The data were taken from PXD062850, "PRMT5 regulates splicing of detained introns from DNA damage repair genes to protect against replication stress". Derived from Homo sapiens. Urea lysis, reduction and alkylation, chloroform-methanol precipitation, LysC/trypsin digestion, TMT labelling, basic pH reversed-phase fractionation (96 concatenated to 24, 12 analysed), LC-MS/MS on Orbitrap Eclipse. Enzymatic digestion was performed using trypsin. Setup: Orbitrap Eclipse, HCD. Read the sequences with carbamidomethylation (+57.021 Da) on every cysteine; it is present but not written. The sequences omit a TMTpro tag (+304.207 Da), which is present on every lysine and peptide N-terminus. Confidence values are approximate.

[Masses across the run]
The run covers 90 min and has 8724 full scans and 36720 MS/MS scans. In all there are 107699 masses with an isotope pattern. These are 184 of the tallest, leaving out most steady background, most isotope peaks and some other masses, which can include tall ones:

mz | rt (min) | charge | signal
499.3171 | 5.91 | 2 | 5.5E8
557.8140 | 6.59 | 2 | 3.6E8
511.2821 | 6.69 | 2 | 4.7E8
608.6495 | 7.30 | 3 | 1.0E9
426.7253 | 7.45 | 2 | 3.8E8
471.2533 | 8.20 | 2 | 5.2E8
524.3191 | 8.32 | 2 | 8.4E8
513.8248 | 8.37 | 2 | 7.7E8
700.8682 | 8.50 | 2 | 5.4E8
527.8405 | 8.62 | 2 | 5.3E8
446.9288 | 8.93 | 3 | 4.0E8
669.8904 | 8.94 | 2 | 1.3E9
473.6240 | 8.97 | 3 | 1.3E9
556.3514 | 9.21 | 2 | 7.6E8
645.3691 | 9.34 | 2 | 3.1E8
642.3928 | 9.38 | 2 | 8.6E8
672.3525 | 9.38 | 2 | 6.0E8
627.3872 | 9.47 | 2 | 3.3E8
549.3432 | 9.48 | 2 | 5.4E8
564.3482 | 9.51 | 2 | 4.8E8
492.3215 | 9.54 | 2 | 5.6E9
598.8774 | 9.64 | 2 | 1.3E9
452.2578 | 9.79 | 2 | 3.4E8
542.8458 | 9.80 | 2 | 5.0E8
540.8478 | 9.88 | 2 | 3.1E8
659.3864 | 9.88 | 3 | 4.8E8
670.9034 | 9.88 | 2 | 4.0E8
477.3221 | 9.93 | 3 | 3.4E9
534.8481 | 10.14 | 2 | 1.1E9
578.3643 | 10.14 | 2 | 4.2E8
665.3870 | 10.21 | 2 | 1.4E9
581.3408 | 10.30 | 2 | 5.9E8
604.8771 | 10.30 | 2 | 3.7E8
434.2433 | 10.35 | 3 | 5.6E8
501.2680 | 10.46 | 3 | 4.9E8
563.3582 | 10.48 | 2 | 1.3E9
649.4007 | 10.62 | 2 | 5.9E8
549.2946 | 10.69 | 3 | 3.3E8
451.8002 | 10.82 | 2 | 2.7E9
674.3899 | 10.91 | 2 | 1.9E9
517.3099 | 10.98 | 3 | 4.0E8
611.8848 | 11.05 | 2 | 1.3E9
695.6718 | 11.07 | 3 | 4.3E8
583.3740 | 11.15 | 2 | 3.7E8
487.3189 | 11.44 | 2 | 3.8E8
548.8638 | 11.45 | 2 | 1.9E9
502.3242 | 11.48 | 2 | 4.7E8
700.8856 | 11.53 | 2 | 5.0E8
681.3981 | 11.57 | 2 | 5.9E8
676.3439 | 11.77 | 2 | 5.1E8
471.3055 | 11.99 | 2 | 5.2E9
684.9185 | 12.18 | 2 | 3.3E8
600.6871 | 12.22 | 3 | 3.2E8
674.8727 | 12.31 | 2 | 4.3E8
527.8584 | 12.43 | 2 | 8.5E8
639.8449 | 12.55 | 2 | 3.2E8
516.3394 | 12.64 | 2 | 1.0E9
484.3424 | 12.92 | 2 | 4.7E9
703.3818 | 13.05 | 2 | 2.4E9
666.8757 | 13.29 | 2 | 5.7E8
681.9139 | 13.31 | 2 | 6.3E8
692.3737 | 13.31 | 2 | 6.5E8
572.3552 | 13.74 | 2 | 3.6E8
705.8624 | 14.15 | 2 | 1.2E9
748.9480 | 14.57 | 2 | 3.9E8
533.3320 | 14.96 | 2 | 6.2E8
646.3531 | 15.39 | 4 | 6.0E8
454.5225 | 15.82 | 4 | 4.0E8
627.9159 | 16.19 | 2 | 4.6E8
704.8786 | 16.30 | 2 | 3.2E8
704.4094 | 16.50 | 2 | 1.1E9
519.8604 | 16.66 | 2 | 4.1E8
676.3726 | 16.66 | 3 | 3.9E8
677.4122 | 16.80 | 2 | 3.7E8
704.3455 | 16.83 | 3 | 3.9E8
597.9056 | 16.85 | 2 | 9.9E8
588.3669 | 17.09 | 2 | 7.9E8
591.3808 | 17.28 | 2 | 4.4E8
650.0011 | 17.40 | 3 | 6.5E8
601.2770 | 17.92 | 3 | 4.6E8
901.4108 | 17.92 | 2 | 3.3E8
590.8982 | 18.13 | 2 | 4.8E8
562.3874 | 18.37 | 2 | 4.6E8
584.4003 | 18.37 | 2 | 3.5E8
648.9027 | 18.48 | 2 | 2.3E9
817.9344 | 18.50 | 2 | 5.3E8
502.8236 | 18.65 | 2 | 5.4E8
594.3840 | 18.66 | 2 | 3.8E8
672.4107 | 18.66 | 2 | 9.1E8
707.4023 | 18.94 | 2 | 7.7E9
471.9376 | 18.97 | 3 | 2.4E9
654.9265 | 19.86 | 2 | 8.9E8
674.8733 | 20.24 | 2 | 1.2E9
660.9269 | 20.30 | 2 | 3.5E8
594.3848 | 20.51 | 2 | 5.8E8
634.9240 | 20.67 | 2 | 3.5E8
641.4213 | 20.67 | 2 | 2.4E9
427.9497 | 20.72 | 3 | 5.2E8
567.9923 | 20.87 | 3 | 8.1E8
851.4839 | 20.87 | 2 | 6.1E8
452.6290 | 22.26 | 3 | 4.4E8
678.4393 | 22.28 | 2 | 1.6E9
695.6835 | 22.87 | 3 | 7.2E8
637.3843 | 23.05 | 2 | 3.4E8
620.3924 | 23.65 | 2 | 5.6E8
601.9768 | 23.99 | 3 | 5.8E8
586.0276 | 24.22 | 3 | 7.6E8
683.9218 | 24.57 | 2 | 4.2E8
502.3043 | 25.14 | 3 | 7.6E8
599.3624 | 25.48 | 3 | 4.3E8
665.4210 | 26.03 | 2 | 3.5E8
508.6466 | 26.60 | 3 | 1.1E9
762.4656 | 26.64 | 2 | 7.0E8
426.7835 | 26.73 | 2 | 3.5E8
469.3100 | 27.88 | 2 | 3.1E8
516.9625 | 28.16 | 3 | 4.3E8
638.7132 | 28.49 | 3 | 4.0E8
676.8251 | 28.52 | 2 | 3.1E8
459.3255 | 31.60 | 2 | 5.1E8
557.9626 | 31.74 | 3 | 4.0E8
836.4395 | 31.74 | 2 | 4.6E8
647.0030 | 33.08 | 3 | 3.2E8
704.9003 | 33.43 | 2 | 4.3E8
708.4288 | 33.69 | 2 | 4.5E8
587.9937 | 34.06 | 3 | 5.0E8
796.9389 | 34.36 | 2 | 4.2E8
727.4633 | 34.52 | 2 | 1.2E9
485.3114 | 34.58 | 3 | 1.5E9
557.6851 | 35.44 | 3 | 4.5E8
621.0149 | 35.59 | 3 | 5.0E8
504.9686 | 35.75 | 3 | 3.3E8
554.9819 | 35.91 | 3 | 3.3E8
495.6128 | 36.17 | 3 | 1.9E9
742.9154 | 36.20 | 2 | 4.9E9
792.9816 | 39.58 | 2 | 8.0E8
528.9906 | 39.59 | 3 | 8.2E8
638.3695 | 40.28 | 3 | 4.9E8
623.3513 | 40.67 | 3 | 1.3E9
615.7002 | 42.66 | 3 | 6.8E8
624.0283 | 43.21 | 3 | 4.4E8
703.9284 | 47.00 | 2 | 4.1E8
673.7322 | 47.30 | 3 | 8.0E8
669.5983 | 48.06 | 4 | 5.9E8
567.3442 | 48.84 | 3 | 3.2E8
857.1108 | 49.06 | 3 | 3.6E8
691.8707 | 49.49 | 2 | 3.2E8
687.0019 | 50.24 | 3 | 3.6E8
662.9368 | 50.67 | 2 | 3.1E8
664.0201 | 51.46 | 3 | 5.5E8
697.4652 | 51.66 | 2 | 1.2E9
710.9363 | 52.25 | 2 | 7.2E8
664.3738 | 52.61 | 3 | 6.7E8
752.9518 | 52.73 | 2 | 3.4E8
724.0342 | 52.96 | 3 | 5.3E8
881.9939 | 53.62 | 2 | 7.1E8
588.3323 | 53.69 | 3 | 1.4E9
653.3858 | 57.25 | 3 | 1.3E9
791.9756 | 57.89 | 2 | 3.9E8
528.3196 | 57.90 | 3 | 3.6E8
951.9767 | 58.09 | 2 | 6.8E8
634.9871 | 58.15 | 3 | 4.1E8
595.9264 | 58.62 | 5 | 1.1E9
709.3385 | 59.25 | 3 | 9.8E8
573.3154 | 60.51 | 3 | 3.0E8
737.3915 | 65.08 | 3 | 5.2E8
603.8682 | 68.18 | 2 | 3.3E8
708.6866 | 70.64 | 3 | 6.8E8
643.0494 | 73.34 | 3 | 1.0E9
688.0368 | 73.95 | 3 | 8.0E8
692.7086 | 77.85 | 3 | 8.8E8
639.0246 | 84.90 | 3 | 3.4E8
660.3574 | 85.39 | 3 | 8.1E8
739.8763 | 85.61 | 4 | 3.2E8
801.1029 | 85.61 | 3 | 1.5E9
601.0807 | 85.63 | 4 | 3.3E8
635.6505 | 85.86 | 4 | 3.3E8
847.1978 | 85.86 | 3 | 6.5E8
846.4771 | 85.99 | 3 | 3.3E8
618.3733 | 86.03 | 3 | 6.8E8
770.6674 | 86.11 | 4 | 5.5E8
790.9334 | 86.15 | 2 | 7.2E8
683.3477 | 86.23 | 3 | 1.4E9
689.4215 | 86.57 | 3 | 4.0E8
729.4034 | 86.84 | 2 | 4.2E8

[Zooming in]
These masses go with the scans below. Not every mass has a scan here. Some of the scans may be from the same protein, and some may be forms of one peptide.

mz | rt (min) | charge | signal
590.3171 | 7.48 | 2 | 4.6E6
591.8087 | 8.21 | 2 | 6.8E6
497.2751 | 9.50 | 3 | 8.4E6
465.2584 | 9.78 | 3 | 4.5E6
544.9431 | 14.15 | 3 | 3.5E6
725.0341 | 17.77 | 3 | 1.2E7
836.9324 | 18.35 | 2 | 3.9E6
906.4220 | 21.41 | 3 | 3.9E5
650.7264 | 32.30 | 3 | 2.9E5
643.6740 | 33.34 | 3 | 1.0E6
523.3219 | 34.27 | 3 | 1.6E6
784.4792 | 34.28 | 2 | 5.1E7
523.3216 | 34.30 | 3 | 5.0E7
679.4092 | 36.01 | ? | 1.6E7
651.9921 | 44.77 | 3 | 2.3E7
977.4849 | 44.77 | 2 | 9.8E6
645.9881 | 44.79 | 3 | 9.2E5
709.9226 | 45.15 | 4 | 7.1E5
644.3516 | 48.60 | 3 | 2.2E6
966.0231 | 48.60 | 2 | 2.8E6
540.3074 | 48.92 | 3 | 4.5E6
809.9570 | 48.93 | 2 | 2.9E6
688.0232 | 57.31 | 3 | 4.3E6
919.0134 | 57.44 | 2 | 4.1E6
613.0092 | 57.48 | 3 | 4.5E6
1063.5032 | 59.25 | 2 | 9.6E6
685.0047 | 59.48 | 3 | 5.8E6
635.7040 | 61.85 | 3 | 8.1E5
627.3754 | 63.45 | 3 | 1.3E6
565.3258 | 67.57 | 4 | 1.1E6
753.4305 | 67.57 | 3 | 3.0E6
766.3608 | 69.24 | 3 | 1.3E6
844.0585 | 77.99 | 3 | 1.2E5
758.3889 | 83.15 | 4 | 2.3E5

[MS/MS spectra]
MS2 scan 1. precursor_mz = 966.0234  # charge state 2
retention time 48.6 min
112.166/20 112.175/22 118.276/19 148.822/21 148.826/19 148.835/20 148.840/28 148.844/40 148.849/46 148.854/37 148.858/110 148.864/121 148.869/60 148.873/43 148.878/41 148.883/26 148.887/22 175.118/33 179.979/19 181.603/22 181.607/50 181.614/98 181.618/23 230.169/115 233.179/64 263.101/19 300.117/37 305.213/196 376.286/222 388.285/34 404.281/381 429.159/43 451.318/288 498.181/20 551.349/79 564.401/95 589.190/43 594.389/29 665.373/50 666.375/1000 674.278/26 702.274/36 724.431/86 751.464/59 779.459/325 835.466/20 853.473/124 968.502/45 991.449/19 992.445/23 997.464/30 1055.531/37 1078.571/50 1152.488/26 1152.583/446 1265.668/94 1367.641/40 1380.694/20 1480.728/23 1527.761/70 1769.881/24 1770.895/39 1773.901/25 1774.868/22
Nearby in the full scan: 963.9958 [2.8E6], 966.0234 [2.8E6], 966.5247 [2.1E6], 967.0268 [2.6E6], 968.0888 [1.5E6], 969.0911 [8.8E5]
Peptide call: VFDIPSDECIK 99%
Interpreted peaks: 451.318 (y1) | 564.401 (y2) | 724.431 (y3) | 853.473 (y4) | 968.502 (y5) | 1055.531 (y6) | 1152.583 (y7) | 1265.668 (y8) | 1380.694 (y9) | 1527.761 (y10) | 404.281 (b1) | 551.349 (b2) | 666.375 (b3) | 779.459 (b4) | 1078.571 (b7) | 1367.641 (b9) | 1480.728 (b10) | 835.466 (y4-H2O) | 376.286 (a1) | 751.464 (a4) | 263.101 (internal-FD) | 300.117 (internal-PSD) | 429.159 (internal-PSDE) | 589.190 (internal-PSDEC) | 702.274 (internal-PSDECI) | 305.213 (cleaved tag)

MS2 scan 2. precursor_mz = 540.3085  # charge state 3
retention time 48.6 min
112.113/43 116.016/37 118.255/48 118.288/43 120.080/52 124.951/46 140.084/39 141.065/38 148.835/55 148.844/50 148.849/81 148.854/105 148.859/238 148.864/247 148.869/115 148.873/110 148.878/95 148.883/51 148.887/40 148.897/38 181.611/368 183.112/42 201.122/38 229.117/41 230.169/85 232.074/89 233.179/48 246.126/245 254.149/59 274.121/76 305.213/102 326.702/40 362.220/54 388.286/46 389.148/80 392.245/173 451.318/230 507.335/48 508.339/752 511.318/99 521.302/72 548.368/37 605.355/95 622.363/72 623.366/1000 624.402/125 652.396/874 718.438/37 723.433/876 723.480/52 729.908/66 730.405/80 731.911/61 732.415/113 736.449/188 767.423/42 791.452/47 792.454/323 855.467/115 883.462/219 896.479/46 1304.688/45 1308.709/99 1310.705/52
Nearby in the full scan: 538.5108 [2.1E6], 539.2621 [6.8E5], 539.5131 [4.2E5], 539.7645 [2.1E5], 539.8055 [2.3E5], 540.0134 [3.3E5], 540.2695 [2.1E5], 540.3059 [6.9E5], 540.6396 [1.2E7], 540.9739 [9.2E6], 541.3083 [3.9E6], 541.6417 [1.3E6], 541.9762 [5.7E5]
Peptide call: SFLACLDGK 99%
Interpreted peaks: 451.318 (y1) | 508.339 (y2) | 623.366 (y3) | 736.449 (y4) | 896.479 (y5) | 392.245 (b1) | 652.396 (b3) | 723.433 (b4) | 883.462 (b5) | 605.355 (y3-H2O) | 718.438 (y4-H2O) | 521.302 (b2-H2O) | 511.318 (a2) | 624.402 (a3) | 855.467 (a5) | 201.122 (internal-LD-CO) | 229.117 (internal-LD) | 232.074 (internal-AC) | 246.126 (internal-CL-CO) | 274.121 (internal-CL) | 389.148 (internal-CLD) | 120.080 (immonium F) | 305.213 (cleaved tag)

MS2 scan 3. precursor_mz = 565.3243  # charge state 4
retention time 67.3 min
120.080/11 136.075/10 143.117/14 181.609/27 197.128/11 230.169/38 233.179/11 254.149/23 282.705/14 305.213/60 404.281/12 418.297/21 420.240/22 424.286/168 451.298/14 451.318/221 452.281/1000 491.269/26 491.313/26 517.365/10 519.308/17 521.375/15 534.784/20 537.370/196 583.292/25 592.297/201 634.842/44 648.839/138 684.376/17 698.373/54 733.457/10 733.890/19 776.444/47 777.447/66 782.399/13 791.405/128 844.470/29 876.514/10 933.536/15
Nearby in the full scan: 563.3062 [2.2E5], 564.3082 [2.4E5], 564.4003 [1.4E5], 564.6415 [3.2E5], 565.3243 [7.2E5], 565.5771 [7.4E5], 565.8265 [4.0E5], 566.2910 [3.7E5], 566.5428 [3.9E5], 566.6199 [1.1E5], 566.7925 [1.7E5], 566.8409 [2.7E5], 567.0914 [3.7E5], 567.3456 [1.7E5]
Peptide call: DVPIDHSDLVADLLK 99%
Interpreted peaks: 451.318 (y1) | 282.705 (y2²⁺) | 420.240 (b1) | 519.308 (b2) | 844.470 (b5) | 491.269 (b6²⁺) | 534.784 (b7²⁺) | 592.297 (b8²⁺) | 648.839 (b9²⁺) | 698.373 (b10²⁺) | 733.890 (b11²⁺) | 791.405 (b12²⁺) | 583.292 (b8-H2O²⁺) | 782.399 (b12-H2O²⁺) | 491.313 (a2) | 305.213 (cleaved tag)

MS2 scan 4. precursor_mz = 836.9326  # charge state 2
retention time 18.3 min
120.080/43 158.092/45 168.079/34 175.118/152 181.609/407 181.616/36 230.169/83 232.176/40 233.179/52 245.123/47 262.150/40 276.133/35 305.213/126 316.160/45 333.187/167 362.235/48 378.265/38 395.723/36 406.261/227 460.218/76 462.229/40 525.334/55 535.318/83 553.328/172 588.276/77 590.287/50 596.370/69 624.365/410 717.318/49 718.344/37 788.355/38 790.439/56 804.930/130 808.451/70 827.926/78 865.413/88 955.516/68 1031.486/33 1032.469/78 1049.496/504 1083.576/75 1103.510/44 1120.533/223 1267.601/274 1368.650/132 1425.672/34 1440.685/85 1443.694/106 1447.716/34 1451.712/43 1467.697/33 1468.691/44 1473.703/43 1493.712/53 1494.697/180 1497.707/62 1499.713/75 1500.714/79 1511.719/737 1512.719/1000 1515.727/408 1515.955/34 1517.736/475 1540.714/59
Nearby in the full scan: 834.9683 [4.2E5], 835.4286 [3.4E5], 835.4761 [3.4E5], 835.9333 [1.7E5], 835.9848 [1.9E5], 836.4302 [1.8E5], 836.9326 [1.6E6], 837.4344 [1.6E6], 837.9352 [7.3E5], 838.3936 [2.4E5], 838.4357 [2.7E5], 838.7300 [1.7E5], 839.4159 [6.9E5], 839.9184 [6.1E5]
Peptide call: TFAPSFQQEASR 99%
Interpreted peaks: 175.118 (y1) | 262.150 (y2) | 333.187 (y3) | 462.229 (y4) | 590.287 (y5) | 718.344 (y6) | 865.413 (y7) | 1049.496 (y9) | 1120.533 (y10) | 1267.601 (y11) | 406.261 (b1) | 553.328 (b2) | 624.365 (b3) | 808.451 (b5) | 955.516 (b6) | 1083.576 (b7) | 158.092 (y1-NH3) | 245.123 (y2-NH3) | 316.160 (y3-NH3) | 1031.486 (y9-H2O) | 1032.469 (y9-NH3) | 1103.510 (y10-NH3) | 535.318 (b2-H2O) | 790.439 (b5-H2O) | 378.265 (a1) | 525.334 (a2) | 596.370 (a3) | 827.926 (precursor-H2O²⁺) | 460.218 (internal-PSFQ) | 588.276 (internal-PSFQQ) | 717.318 (internal-PSFQQE) | 120.080 (immonium F) | 305.213 (cleaved tag)

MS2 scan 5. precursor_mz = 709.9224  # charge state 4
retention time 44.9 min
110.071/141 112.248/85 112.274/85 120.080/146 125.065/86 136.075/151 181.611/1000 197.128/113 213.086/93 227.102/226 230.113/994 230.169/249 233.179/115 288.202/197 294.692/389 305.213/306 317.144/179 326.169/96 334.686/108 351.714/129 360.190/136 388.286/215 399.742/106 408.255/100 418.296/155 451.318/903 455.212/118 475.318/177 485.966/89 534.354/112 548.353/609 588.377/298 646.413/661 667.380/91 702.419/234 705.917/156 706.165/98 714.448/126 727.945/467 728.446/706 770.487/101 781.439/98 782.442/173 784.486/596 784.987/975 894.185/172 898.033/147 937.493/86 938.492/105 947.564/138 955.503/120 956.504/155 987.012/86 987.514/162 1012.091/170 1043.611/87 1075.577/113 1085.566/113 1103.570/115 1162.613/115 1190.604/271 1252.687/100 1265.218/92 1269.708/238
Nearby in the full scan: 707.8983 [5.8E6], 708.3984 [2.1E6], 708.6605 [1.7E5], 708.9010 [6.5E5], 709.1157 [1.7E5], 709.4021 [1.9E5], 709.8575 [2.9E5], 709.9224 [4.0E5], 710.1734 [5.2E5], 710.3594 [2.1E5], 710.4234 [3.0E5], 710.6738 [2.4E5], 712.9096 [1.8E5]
Peptide call: GISTKPVYIPEVELNHK 98%
Interpreted peaks: 451.318 (y1) | 588.377 (y2) | 294.692 (y2²⁺) | 702.419 (y3) | 351.714 (y3²⁺) | 408.255 (y4²⁺) | 1043.611 (y6) | 1269.708 (y8) | 475.318 (b2) | 548.353 (b5²⁺) | 646.413 (b7²⁺) | 727.945 (b8²⁺) | 784.486 (b9²⁺) | 399.742 (y4-NH3²⁺) | 1252.687 (y8-NH3) | 534.354 (a3) | 326.169 (internal-PEV) | 360.190 (internal-PVY) | 455.212 (internal-PEVE) | 110.071 (immonium H) | 136.075 (immonium Y) | 305.213 (cleaved tag) | 728.446 (b8²⁺+i) | 784.987 (b9²⁺+i)

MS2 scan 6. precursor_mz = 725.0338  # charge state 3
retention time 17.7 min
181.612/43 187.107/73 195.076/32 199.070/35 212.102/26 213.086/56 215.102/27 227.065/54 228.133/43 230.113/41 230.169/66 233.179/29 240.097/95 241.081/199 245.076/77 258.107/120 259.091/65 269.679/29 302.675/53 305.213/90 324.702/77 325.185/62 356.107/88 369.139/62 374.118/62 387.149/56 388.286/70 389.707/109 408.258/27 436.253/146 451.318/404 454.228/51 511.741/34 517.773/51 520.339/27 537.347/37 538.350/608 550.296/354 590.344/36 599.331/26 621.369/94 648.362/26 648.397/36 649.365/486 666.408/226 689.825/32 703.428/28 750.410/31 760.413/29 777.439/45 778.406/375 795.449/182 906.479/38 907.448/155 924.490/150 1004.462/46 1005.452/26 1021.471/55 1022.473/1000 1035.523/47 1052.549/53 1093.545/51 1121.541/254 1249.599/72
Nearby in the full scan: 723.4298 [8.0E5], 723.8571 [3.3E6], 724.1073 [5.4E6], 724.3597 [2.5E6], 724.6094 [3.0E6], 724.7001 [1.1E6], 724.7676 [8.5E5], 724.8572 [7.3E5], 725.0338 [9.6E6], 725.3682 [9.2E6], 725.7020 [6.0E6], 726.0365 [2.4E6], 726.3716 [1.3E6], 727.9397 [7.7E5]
Peptide call: MNVEEDVQEEQSK 99%
Interpreted peaks: 451.318 (y1) | 538.350 (y2) | 269.679 (y2²⁺) | 666.408 (y3) | 795.449 (y4) | 924.490 (y5) | 1052.549 (y6) | 436.253 (b1) | 550.296 (b2) | 649.365 (b3) | 778.406 (b4) | 907.448 (b5) | 1022.473 (b6) | 1121.541 (b7) | 1249.599 (b8) | 520.339 (y2-H2O) | 648.397 (y3-H2O) | 324.702 (y3-H2O²⁺) | 777.439 (y4-H2O) | 906.479 (y5-H2O) | 1035.523 (y6-NH3) | 517.773 (y6-H2O²⁺) | 1004.462 (b6-H2O) | 1005.452 (b6-NH3) | 408.258 (a1) | 621.369 (a3) | 750.410 (a4) | 1093.545 (a7) | 187.107 (internal-DV-CO) | 215.102 (internal-DV) | 227.065 (internal-ED-H2O) | 228.133 (internal-VQ) | 230.113 (internal-QE-CO) | 240.097 (internal-QE-H2O) | 241.081 (internal-EE-H2O) | 245.076 (internal-ED) | 258.107 (internal-QE) | 259.091 (internal-EE) | 356.107 (internal-EED-H2O) | 369.139 (internal-QEE-H2O) | 374.118 (internal-EED) | 387.149 (internal-QEE) | 305.213 (cleaved tag)

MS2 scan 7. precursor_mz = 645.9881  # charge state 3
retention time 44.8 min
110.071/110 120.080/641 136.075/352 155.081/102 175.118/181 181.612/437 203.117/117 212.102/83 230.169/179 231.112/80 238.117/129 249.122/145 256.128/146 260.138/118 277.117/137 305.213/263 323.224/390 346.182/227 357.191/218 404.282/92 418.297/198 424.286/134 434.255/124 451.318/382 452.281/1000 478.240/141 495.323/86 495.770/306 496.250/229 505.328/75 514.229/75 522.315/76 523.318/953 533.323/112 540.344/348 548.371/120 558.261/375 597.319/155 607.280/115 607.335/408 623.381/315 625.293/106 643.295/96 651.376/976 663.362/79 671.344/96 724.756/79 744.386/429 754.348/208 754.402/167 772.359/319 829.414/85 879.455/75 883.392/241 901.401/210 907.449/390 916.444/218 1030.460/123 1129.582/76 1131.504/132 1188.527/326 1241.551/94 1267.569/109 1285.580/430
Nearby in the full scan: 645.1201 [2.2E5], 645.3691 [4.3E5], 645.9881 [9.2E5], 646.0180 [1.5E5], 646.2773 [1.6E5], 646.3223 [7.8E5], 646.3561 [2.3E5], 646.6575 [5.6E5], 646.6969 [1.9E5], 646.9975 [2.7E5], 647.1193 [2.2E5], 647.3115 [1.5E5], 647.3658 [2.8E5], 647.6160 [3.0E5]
Peptide call: no reliable match

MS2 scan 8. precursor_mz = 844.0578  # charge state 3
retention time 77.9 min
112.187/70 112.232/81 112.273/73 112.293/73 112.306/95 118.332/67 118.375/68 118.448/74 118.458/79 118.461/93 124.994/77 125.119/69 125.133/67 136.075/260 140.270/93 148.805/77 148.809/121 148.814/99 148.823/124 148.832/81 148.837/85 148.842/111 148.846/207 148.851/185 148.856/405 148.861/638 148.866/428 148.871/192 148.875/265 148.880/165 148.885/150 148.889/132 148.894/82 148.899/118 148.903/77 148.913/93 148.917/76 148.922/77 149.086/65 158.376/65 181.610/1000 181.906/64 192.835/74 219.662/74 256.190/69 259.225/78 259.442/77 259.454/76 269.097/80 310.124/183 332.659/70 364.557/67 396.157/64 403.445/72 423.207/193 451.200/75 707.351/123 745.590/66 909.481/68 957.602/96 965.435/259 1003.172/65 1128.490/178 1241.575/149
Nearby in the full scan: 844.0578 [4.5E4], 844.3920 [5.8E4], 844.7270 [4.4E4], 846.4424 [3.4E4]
Peptide call: no confident match

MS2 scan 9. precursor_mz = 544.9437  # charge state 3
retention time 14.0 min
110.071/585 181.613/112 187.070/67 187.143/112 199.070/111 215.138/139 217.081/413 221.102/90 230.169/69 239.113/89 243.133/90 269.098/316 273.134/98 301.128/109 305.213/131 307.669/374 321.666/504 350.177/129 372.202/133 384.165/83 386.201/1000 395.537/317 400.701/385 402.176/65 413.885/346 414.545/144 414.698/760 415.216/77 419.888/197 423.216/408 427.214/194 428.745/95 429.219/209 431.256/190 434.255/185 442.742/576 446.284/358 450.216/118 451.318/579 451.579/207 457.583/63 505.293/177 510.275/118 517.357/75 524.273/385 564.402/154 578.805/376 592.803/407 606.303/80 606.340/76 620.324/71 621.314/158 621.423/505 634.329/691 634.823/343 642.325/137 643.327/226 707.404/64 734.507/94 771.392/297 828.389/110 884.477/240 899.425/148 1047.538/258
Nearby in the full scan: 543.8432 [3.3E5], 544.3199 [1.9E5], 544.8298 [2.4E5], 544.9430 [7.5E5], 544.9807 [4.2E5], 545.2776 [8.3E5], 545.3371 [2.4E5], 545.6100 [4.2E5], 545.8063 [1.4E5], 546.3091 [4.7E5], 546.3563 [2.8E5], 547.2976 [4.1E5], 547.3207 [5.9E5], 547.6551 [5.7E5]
Peptide call: EAEHLYHTLES 99%
Interpreted peaks: 434.255 (b1) | 505.293 (b2) | 634.329 (b3) | 771.392 (b4) | 386.201 (b4²⁺) | 884.477 (b5) | 442.742 (b5²⁺) | 1047.538 (b6) | 524.273 (b6²⁺) | 592.803 (b7²⁺) | 643.327 (b8²⁺) | 217.081 (y2-H2O) | 606.340 (a3) | 384.165 (internal-YHT-H2O) | 402.176 (internal-YHT) | 110.071 (immonium H) | 305.213 (cleaved tag)

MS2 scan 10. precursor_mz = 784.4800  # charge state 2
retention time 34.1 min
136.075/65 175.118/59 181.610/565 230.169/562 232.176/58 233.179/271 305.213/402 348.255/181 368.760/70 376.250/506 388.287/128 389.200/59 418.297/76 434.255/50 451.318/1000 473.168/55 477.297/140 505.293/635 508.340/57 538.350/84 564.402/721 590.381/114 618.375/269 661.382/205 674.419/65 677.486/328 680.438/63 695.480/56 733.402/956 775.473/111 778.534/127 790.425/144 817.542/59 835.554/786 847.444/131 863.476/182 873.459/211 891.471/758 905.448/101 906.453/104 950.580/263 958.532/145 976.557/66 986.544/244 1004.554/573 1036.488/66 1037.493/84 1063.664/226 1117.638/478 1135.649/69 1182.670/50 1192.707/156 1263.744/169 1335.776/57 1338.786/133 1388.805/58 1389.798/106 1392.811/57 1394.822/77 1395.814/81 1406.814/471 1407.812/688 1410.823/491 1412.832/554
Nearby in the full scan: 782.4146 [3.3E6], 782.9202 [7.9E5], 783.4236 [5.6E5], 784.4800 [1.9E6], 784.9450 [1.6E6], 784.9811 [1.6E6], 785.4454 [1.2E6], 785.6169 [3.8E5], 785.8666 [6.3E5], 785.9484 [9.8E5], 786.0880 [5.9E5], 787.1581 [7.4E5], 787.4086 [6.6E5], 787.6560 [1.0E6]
Peptide call: AELDGTILK 99%
Interpreted peaks: 451.318 (y1) | 564.402 (y2) | 677.486 (y3) | 778.534 (y4) | 835.554 (y5) | 950.580 (y6) | 1063.664 (y7) | 1192.707 (y8) | 376.250 (b1) | 505.293 (b2) | 618.375 (b3) | 733.402 (b4) | 790.425 (b5) | 891.471 (b6) | 1004.554 (b7) | 1117.638 (b8) | 817.542 (y5-H2O) | 873.459 (b6-H2O) | 986.544 (b7-H2O) | 348.255 (a1) | 477.297 (a2) | 590.381 (a3) | 863.476 (a6) | 976.557 (a7) | 775.473 (precursor-H2O²⁺) | 305.213 (cleaved tag)

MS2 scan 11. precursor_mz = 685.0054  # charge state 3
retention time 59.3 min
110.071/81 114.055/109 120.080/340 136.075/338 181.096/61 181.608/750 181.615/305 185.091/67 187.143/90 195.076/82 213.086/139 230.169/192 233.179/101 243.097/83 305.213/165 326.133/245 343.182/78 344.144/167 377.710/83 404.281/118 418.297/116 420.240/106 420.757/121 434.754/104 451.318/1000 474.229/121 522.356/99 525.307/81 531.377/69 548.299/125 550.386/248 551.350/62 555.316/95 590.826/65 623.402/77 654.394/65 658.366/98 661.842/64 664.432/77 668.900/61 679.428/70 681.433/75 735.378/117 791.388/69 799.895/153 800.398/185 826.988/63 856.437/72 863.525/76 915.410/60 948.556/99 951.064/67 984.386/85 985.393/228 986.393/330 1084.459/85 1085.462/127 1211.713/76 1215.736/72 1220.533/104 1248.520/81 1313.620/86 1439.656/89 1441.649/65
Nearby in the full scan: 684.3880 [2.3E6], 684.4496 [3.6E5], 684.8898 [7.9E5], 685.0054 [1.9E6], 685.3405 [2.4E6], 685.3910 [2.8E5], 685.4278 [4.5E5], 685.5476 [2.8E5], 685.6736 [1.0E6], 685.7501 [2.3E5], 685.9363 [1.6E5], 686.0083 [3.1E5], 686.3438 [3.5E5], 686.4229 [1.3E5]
Peptide call: unknown

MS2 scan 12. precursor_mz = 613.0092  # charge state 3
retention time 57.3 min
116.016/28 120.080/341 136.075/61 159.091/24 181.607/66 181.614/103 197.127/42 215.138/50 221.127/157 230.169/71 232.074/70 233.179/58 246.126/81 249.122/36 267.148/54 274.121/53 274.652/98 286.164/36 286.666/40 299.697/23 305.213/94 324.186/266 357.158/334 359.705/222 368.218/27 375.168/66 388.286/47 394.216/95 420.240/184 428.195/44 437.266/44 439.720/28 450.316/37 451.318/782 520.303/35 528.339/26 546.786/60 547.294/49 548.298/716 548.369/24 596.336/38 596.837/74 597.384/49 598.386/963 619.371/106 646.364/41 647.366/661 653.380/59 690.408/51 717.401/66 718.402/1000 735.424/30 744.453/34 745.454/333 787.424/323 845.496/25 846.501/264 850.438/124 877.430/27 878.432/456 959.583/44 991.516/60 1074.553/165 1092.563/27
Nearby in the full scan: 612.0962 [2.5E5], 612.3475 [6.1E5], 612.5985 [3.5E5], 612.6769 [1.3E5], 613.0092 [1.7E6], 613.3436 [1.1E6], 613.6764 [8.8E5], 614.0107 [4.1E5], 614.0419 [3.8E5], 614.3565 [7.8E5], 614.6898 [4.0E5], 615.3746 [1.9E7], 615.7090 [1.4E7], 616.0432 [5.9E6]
Peptide call: DQVACLTFFK 99%
Interpreted peaks: 451.318 (y1) | 598.386 (y2) | 299.697 (y2²⁺) | 745.454 (y3) | 846.501 (y4) | 959.583 (y5) | 420.240 (b1) | 548.298 (b2) | 647.366 (b3) | 718.402 (b4) | 878.432 (b5) | 991.516 (b6) | 1092.563 (b7) | 1074.553 (b7-H2O) | 520.303 (a2) | 619.371 (a3) | 690.408 (a4) | 850.438 (a5) | 197.127 (internal-LT-H2O) | 215.138 (internal-LT) | 221.127 (internal-TF-CO) | 232.074 (internal-AC) | 246.126 (internal-CL-CO) | 249.122 (internal-TF) | 274.121 (internal-CL) | 357.158 (internal-CLT-H2O) | 375.168 (internal-CLT) | 120.080 (immonium F) | 305.213 (cleaved tag)

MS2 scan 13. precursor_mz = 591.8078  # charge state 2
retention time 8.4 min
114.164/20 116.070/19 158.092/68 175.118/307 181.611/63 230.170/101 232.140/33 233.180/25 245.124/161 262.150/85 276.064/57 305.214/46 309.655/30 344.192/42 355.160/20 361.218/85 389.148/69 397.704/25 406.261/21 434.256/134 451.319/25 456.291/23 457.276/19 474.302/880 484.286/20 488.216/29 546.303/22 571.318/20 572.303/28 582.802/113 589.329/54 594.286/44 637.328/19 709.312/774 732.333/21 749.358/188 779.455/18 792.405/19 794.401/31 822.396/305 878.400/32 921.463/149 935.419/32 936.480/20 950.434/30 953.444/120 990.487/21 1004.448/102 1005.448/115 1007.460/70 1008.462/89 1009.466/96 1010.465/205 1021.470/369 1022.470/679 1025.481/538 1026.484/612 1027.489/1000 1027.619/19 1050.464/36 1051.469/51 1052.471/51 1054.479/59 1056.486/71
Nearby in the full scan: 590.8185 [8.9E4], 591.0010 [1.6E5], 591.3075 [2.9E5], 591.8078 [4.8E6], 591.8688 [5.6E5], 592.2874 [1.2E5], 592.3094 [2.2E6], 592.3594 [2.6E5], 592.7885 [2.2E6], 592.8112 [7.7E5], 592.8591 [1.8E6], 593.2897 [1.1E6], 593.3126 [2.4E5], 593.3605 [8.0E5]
Peptide call: ECDIVSR 99%
Interpreted peaks: 175.118 (y1) | 262.150 (y2) | 361.218 (y3) | 474.302 (y4) | 589.329 (y5) | 749.358 (y6) | 434.256 (b1) | 594.286 (b2) | 709.312 (b3) | 822.396 (b4) | 921.463 (b5) | 158.092 (y1-NH3) | 245.124 (y2-NH3) | 344.192 (y3-NH3) | 456.291 (y4-H2O) | 457.276 (y4-NH3) | 571.318 (y5-H2O) | 572.303 (y5-NH3) | 732.333 (y6-NH3) | 990.487 (b6-H2O) | 406.261 (a1) | 794.401 (a4) | 582.802 (precursor-H2O²⁺) | 276.064 (internal-CD) | 389.148 (internal-CDI) | 488.216 (internal-CDIV) | 305.214 (cleaved tag)

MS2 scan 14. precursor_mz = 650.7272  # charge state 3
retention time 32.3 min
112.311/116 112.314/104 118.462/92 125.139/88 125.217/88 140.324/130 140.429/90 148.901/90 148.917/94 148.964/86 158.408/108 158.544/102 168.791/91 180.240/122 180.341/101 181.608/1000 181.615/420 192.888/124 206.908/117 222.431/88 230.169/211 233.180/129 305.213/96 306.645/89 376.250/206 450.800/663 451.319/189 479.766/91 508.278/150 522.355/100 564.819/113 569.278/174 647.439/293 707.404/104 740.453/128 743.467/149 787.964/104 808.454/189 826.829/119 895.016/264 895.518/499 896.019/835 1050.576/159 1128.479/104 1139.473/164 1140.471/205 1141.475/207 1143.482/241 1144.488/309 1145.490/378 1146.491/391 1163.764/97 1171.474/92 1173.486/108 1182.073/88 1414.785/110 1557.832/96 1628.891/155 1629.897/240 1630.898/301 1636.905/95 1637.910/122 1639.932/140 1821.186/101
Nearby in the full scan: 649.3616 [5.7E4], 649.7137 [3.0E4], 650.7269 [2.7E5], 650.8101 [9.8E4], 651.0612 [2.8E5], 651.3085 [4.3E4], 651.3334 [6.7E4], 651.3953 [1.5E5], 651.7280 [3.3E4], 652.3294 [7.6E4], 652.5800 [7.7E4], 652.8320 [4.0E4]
Peptide call: AMSLTIEPRPVK 99%
Interpreted peaks: 451.319 (y1) | 647.439 (y3) | 450.800 (y5²⁺) | 787.964 (y11²⁺) | 376.250 (b1) | 707.404 (b4) | 808.454 (b5) | 1050.576 (b7) | 305.213 (cleaved tag)

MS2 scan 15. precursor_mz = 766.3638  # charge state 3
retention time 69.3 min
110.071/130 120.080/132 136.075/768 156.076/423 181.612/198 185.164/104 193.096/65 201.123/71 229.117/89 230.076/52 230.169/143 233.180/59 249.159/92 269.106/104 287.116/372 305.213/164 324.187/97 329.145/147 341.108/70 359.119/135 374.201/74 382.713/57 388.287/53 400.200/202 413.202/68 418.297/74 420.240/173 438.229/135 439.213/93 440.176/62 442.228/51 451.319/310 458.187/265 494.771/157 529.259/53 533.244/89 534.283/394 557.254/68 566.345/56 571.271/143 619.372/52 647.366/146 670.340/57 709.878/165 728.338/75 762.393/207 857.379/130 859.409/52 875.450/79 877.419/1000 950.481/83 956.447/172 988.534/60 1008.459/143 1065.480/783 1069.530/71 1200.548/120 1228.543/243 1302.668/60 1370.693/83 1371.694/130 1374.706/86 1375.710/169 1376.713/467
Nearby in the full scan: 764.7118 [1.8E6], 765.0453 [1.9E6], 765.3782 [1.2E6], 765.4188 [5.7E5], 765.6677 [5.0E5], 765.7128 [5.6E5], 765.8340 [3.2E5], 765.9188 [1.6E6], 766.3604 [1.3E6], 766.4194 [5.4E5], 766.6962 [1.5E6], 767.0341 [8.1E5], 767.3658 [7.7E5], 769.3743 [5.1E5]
Peptide call: DNLDDMGYIVENDVIMH 99%
Interpreted peaks: 156.076 (y1) | 287.116 (y2) | 400.200 (y3) | 728.338 (y6) | 857.379 (y7) | 956.447 (y8) | 1069.530 (y9) | 420.240 (b1) | 534.283 (b2) | 647.366 (b3) | 762.393 (b4) | 877.419 (b5) | 1008.459 (b6) | 1065.480 (b7) | 1228.543 (b8) | 269.106 (y2-H2O) | 859.409 (b5-H2O) | 619.372 (a3) | 1200.548 (a8) | 201.123 (internal-LD-CO) | 229.117 (internal-LD) | 230.076 (internal-ND) | 329.145 (internal-NDV) | 341.108 (internal-END-H2O) | 359.119 (internal-END) | 442.228 (internal-NDVI) | 458.187 (internal-NLDD) | 110.071 (immonium H) | 136.075 (immonium Y) | 305.213 (cleaved tag)

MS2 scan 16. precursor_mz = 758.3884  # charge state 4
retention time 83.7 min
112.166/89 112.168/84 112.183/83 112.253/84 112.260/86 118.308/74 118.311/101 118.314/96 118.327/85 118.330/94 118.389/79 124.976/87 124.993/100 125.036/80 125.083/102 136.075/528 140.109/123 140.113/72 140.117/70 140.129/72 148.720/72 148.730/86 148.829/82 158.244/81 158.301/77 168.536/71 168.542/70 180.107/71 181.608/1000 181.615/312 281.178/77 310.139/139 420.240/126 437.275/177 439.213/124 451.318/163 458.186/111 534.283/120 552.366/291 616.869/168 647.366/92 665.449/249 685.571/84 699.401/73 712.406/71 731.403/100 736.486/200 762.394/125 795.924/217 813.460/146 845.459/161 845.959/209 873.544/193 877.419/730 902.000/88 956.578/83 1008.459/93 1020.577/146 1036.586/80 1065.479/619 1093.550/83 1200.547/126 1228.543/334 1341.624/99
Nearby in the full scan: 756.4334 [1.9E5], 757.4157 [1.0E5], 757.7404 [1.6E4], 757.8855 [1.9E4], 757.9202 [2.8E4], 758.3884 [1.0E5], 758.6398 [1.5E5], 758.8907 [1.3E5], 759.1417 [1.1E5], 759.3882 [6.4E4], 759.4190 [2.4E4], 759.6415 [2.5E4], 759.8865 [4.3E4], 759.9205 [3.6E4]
Against scan 15, this peptide measures about 733.45 Da heavier. Shared peaks include scan 15's b1, b2, b3, b4, b5, b6, b7 and b8. Moved by the same mass: that scan's y2 to 1020.577 (y6 here).
Peptide call: DNLDDMGYIVENDVIM[Oxidation]HALTK 99%
Interpreted peaks: 451.318 (y1) | 552.366 (y2) | 665.449 (y3) | 736.486 (y4) | 873.544 (y5) | 437.275 (y5²⁺) | 1020.577 (y6) | 616.869 (y8²⁺) | 731.403 (y10²⁺) | 795.924 (y11²⁺) | 845.459 (y12²⁺) | 902.000 (y13²⁺) | 420.240 (b1) | 534.283 (b2) | 647.366 (b3) | 762.394 (b4) | 877.419 (b5) | 1008.459 (b6) | 1065.479 (b7) | 1228.543 (b8) | 1341.624 (b9) | 956.578 (y6-CH4SO) | 699.401 (y10-CH4SO²⁺) | 813.460 (y12-CH4SO²⁺) | 1200.547 (a8) | 458.186 (internal-NLDD) | 136.075 (immonium Y) | 845.959 (y12²⁺+i)

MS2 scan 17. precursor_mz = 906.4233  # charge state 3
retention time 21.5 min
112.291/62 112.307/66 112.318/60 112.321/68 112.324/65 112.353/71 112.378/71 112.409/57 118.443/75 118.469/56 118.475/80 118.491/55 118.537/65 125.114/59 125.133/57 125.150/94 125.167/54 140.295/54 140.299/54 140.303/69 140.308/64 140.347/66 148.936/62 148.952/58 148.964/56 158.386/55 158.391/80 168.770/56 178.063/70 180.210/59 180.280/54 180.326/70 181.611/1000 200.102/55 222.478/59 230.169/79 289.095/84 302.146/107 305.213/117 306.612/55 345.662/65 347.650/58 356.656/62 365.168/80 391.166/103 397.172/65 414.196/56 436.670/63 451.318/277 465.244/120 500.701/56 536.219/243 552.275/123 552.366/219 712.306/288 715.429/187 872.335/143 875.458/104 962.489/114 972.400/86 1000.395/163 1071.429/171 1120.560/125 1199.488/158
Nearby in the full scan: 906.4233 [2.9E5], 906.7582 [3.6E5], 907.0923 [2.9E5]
Peptide call: CSCCQAQLGDIGTSCYTK 99%
Interpreted peaks: 451.318 (y1) | 552.366 (y2) | 715.429 (y3) | 875.458 (y4) | 962.489 (y5) | 1120.560 (y7) | 465.244 (b1) | 552.275 (b2) | 712.306 (b3) | 872.335 (b4) | 1000.395 (b5) | 1071.429 (b6) | 1199.488 (b7) | 972.400 (a5) | 414.196 (internal-QLGD) | 305.213 (cleaved tag)

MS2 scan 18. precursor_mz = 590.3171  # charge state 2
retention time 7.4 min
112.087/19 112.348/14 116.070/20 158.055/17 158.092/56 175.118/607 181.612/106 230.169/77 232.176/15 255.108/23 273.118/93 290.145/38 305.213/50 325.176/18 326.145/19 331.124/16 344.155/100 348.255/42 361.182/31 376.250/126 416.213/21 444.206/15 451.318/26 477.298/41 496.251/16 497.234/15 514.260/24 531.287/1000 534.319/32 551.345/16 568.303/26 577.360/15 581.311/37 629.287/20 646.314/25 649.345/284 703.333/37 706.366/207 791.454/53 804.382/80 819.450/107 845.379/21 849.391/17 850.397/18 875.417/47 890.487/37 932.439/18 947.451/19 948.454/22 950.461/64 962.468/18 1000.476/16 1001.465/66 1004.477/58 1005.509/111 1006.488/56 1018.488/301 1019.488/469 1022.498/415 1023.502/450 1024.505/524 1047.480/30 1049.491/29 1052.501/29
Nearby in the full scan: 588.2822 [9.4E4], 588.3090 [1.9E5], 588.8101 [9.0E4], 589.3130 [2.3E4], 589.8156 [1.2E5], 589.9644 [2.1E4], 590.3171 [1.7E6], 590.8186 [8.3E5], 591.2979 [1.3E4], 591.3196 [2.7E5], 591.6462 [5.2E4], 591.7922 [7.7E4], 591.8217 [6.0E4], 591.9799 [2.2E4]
Peptide call: ATGDGLADR 99%
Interpreted peaks: 175.118 (y1) | 290.145 (y2) | 361.182 (y3) | 531.287 (y5) | 646.314 (y6) | 703.333 (y7) | 804.382 (y8) | 376.250 (b1) | 477.298 (b2) | 534.319 (b3) | 649.345 (b4) | 706.366 (b5) | 819.450 (b6) | 890.487 (b7) | 1005.509 (b8) | 158.092 (y1-NH3) | 273.118 (y2-NH3) | 344.155 (y3-NH3) | 514.260 (y5-NH3) | 629.287 (y6-NH3) | 348.255 (a1) | 791.454 (a6) | 581.311 (precursor-H2O²⁺) | 331.124 (internal-TGDG) | 112.087 (immonium R-NH3) | 305.213 (cleaved tag)

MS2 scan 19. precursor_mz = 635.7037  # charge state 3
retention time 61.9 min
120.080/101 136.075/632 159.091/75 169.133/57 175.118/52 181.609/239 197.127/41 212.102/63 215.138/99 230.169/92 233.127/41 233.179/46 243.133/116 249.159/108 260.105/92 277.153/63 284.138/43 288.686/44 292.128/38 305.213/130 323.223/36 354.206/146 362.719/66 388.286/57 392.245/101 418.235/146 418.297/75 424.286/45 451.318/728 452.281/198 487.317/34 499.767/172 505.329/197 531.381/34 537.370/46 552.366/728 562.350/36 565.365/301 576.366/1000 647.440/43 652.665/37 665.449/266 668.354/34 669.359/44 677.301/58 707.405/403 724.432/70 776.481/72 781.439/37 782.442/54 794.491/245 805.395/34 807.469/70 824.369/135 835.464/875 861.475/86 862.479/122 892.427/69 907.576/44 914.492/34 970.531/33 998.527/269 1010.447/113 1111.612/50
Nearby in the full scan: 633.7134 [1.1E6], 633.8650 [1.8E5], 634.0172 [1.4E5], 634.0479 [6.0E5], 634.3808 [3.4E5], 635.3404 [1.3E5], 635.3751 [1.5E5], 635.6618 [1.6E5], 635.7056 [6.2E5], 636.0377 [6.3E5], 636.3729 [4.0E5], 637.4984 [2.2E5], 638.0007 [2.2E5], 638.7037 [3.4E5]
Peptide call: SIAMQYLELTK 99%
Interpreted peaks: 451.318 (y1) | 552.366 (y2) | 665.449 (y3) | 794.491 (y4) | 907.576 (y5) | 392.245 (b1) | 505.329 (b2) | 576.366 (b3) | 707.405 (b4) | 835.464 (b5) | 998.527 (b6) | 1111.612 (b7) | 647.440 (y3-H2O) | 776.481 (y4-H2O) | 487.317 (b2-H2O) | 807.469 (a5) | 970.531 (a6) | 197.127 (internal-LT-H2O) | 215.138 (internal-LT) | 243.133 (internal-LE) | 249.159 (internal-YL-CO) | 260.105 (internal-MQ) | 277.153 (internal-YL) | 292.128 (internal-QY) | 136.075 (immonium Y) | 305.213 (cleaved tag)

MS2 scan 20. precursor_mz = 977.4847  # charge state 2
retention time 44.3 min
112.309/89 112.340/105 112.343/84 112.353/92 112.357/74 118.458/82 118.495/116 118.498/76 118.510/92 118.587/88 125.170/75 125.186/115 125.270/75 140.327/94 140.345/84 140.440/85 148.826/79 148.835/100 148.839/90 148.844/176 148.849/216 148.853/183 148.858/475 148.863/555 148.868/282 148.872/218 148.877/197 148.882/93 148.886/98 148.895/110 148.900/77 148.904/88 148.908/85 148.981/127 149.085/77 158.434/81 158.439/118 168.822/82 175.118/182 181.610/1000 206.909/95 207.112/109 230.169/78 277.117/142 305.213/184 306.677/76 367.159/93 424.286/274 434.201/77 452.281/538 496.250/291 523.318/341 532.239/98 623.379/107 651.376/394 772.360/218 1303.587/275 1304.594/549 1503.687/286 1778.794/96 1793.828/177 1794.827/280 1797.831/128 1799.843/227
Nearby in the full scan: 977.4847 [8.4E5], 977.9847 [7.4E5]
Peptide call: FAQPGTFEFEYASR 90%
Interpreted peaks: 175.118 (y1) | 496.250 (y4) | 772.360 (y6) | 1303.587 (y11) | 452.281 (b1) | 523.318 (b2) | 651.376 (b3) | 424.286 (a1) | 623.379 (a3) | 532.239 (internal-PGTFE) | 305.213 (cleaved tag)

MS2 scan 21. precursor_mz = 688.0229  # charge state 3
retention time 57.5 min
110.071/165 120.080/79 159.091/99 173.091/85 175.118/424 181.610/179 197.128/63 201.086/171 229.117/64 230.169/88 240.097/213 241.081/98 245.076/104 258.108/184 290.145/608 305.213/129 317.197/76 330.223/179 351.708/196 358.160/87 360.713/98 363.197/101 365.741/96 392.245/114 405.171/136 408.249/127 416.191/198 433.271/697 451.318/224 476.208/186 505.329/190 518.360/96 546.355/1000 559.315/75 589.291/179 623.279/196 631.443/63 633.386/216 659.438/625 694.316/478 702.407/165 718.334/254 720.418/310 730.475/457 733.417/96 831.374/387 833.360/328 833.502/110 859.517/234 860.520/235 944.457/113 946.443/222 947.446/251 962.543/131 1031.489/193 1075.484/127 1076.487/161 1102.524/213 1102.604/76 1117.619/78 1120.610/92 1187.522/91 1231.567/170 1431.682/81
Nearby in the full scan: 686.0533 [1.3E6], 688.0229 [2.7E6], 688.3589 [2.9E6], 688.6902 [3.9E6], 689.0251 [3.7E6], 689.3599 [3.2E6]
Peptide call: QLLAEQELDELADDR 99%
Interpreted peaks: 175.118 (y1) | 290.145 (y2) | 405.171 (y3) | 476.208 (y4) | 589.291 (y5) | 718.334 (y6) | 833.360 (y7) | 946.443 (y8) | 1075.484 (y9) | 433.271 (b1) | 546.355 (b2) | 659.438 (b3) | 730.475 (b4) | 859.517 (b5) | 518.360 (a2) | 631.443 (a3) | 173.091 (internal-AE-CO) | 201.086 (internal-AE) | 229.117 (internal-LD) | 240.097 (internal-EQ-H2O) | 245.076 (internal-DE) | 258.108 (internal-EQ) | 358.160 (internal-ELD) | 305.213 (cleaved tag) | 860.520 (b5+i) | 947.446 (y8+i) | 1076.487 (y9+i)
Likely also present: SLQSLEASLHAMESTR, charge 3, m/z 688.69; its peaks: 363.197 (y3) | 505.329 (b2) | 623.279 (y5) | 633.386 (b3) | 694.316 (y6) | 720.418 (b4) | 831.374 (y7) | 833.502 (b5) | 944.457 (y8) | 962.543 (b6) | 1031.489 (y9) | 1102.524 (y10) | 1120.610 (b8) | 1231.567 (y11) | 1431.682 (y13)

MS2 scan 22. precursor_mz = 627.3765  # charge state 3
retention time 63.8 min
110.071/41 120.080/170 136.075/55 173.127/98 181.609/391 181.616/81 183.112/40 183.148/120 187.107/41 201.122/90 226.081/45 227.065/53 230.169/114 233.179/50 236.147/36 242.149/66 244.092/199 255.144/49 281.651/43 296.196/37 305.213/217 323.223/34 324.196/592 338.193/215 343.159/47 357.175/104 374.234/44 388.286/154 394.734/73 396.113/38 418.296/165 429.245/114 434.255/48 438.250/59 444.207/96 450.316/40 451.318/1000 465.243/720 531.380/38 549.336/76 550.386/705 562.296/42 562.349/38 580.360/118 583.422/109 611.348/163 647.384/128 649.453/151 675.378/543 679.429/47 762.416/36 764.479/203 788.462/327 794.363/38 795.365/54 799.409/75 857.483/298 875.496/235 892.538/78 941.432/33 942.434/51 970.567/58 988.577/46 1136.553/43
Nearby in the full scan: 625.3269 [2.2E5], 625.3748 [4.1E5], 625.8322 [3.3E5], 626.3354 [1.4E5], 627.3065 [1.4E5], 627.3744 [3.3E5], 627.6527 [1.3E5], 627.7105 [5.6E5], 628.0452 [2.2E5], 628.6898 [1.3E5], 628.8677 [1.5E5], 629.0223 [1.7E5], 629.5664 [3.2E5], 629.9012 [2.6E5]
Peptide call: CPILSLQDVVK 99%
Interpreted peaks: 451.318 (y1) | 550.386 (y2) | 649.453 (y3) | 764.479 (y4) | 892.538 (y5) | 465.243 (b1) | 562.296 (b2) | 675.378 (b3) | 788.462 (b4) | 875.496 (b5) | 988.577 (b6) | 374.234 (y4-NH3²⁺) | 857.483 (b5-H2O) | 970.567 (b6-H2O) | 647.384 (a3) | 173.127 (internal-LS-CO) | 183.112 (internal-LS-H2O) | 201.122 (internal-LS) | 242.149 (internal-LQ) | 244.092 (internal-QD) | 343.159 (internal-QDV) | 357.175 (internal-LQD) | 444.207 (internal-SLQD) | 305.213 (cleaved tag)

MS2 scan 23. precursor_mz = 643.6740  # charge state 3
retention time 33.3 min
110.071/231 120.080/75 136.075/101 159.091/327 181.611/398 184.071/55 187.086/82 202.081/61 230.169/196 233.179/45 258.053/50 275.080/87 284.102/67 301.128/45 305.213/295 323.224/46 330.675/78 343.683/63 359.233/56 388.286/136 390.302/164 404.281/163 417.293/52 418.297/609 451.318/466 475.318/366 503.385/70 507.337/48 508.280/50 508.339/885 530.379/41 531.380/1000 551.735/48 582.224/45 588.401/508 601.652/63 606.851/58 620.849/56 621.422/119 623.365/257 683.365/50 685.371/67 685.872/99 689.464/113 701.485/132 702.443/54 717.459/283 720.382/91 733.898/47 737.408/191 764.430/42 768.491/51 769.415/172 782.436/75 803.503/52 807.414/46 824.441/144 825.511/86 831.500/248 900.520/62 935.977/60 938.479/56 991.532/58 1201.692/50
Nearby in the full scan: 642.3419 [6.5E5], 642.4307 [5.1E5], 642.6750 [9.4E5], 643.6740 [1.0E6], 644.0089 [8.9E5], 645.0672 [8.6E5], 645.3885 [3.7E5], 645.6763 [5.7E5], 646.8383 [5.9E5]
Peptide call: LLWNCNSNDGK 99%
Interpreted peaks: 451.318 (y1) | 508.339 (y2) | 623.365 (y3) | 737.408 (y4) | 824.441 (y5) | 938.479 (y6) | 418.297 (b1) | 531.380 (b2) | 717.459 (b3) | 831.500 (b4) | 991.532 (b5) | 720.382 (y4-NH3) | 807.414 (y5-NH3) | 390.302 (a1) | 503.385 (a2) | 689.464 (a3) | 803.503 (a4) | 184.071 (internal-NS-H2O) | 202.081 (internal-NS) | 275.080 (internal-NC) | 301.128 (internal-WN) | 159.091 (immonium W) | 305.213 (cleaved tag)

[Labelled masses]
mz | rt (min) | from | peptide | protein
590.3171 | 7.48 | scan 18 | ATGDGLADR | AKAP17A
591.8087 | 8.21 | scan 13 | ECDIVSR | CLASP1
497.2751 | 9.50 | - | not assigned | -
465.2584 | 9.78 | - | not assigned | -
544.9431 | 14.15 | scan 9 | EAEHLYHTLES | CLASP1
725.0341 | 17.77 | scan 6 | MNVEEDVQEEQSK | NOP14
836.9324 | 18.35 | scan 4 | TFAPSFQQEASR | CDCP1
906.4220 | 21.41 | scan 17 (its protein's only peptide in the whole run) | CSCCQAQLGDIGTSCYTK | LMO4 (rests on one peptide)
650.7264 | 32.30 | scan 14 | AMSLTIEPRPVK | CDCP1
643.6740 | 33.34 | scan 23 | LLWNCNSNDGK | GFM2
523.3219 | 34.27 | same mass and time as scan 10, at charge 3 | AELDGTILK | PSPC1
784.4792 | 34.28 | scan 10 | AELDGTILK | PSPC1
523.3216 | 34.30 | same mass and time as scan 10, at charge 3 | AELDGTILK | PSPC1
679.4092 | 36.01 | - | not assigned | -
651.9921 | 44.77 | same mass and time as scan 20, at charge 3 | FAQPGTFEFEYASR | PSPC1
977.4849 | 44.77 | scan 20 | FAQPGTFEFEYASR | PSPC1
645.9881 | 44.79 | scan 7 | not assigned | -
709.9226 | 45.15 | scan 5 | GISTKPVYIPEVELNHK | TRIM25
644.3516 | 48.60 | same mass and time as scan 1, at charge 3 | VFDIPSDECIK | GUF1
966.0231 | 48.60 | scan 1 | VFDIPSDECIK | GUF1
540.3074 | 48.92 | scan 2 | SFLACLDGK | AKAP17A
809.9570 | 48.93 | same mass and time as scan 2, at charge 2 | SFLACLDGK | AKAP17A
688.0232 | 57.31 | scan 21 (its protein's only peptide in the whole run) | QLLAEQELDELADDR | STX16 (rests on one peptide)
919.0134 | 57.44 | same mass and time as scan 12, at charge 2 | DQVACLTFFK | CDCP1
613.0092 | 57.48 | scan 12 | DQVACLTFFK | CDCP1
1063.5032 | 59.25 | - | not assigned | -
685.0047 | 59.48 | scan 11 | not assigned | -
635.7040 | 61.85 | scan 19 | SIAMQYLELTK | VWA8
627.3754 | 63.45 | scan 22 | CPILSLQDVVK | NOP14
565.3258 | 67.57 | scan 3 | DVPIDHSDLVADLLK | CLASP1
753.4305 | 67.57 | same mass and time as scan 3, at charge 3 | DVPIDHSDLVADLLK | CLASP1
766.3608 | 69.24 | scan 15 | DNLDDMGYIVENDVIMH | COQ6
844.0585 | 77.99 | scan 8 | not assigned | -
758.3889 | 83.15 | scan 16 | DNLDDMGYIVENDVIM[Oxidation]HALTK | COQ6

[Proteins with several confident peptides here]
- Scans 2 and 18: 2 peptides of A-kinase anchor protein 17A (AKAP17A, Q02040). These scans cover residues 91-99 and 590-598 of its 695 residues.
- Scans 3, 9 and 13: 3 peptides of CLIP-associating protein 1 (CLASP1, Q7Z460). These scans cover residues 520-530, 1211-1217 and 1295-1309 of its 1538 residues.
- Scans 4, 12 and 14: 3 peptides of CUB domain-containing protein 1 (CDCP1, Q9H5V8). These scans cover residues 354-365, 519-530 and 583-592 of its 836 residues.
- Scans 6 and 22: 2 peptides of Nucleolar protein 14 (NOP14, P78316). These scans cover residues 338-350 and 580-590 of its 857 residues.
- Scans 10 and 20: 2 peptides of Paraspeckle component 1 (PSPC1, Q8WXF1). These scans cover residues 135-143 and 265-278 of its 523 residues.
- Scans 15 and 16: 2 peptides of Ubiquinone biosynthesis monooxygenase COQ6, mitochondrial (COQ6, Q9Y2Z9). These scans cover residues 134-154 of its 468 residues.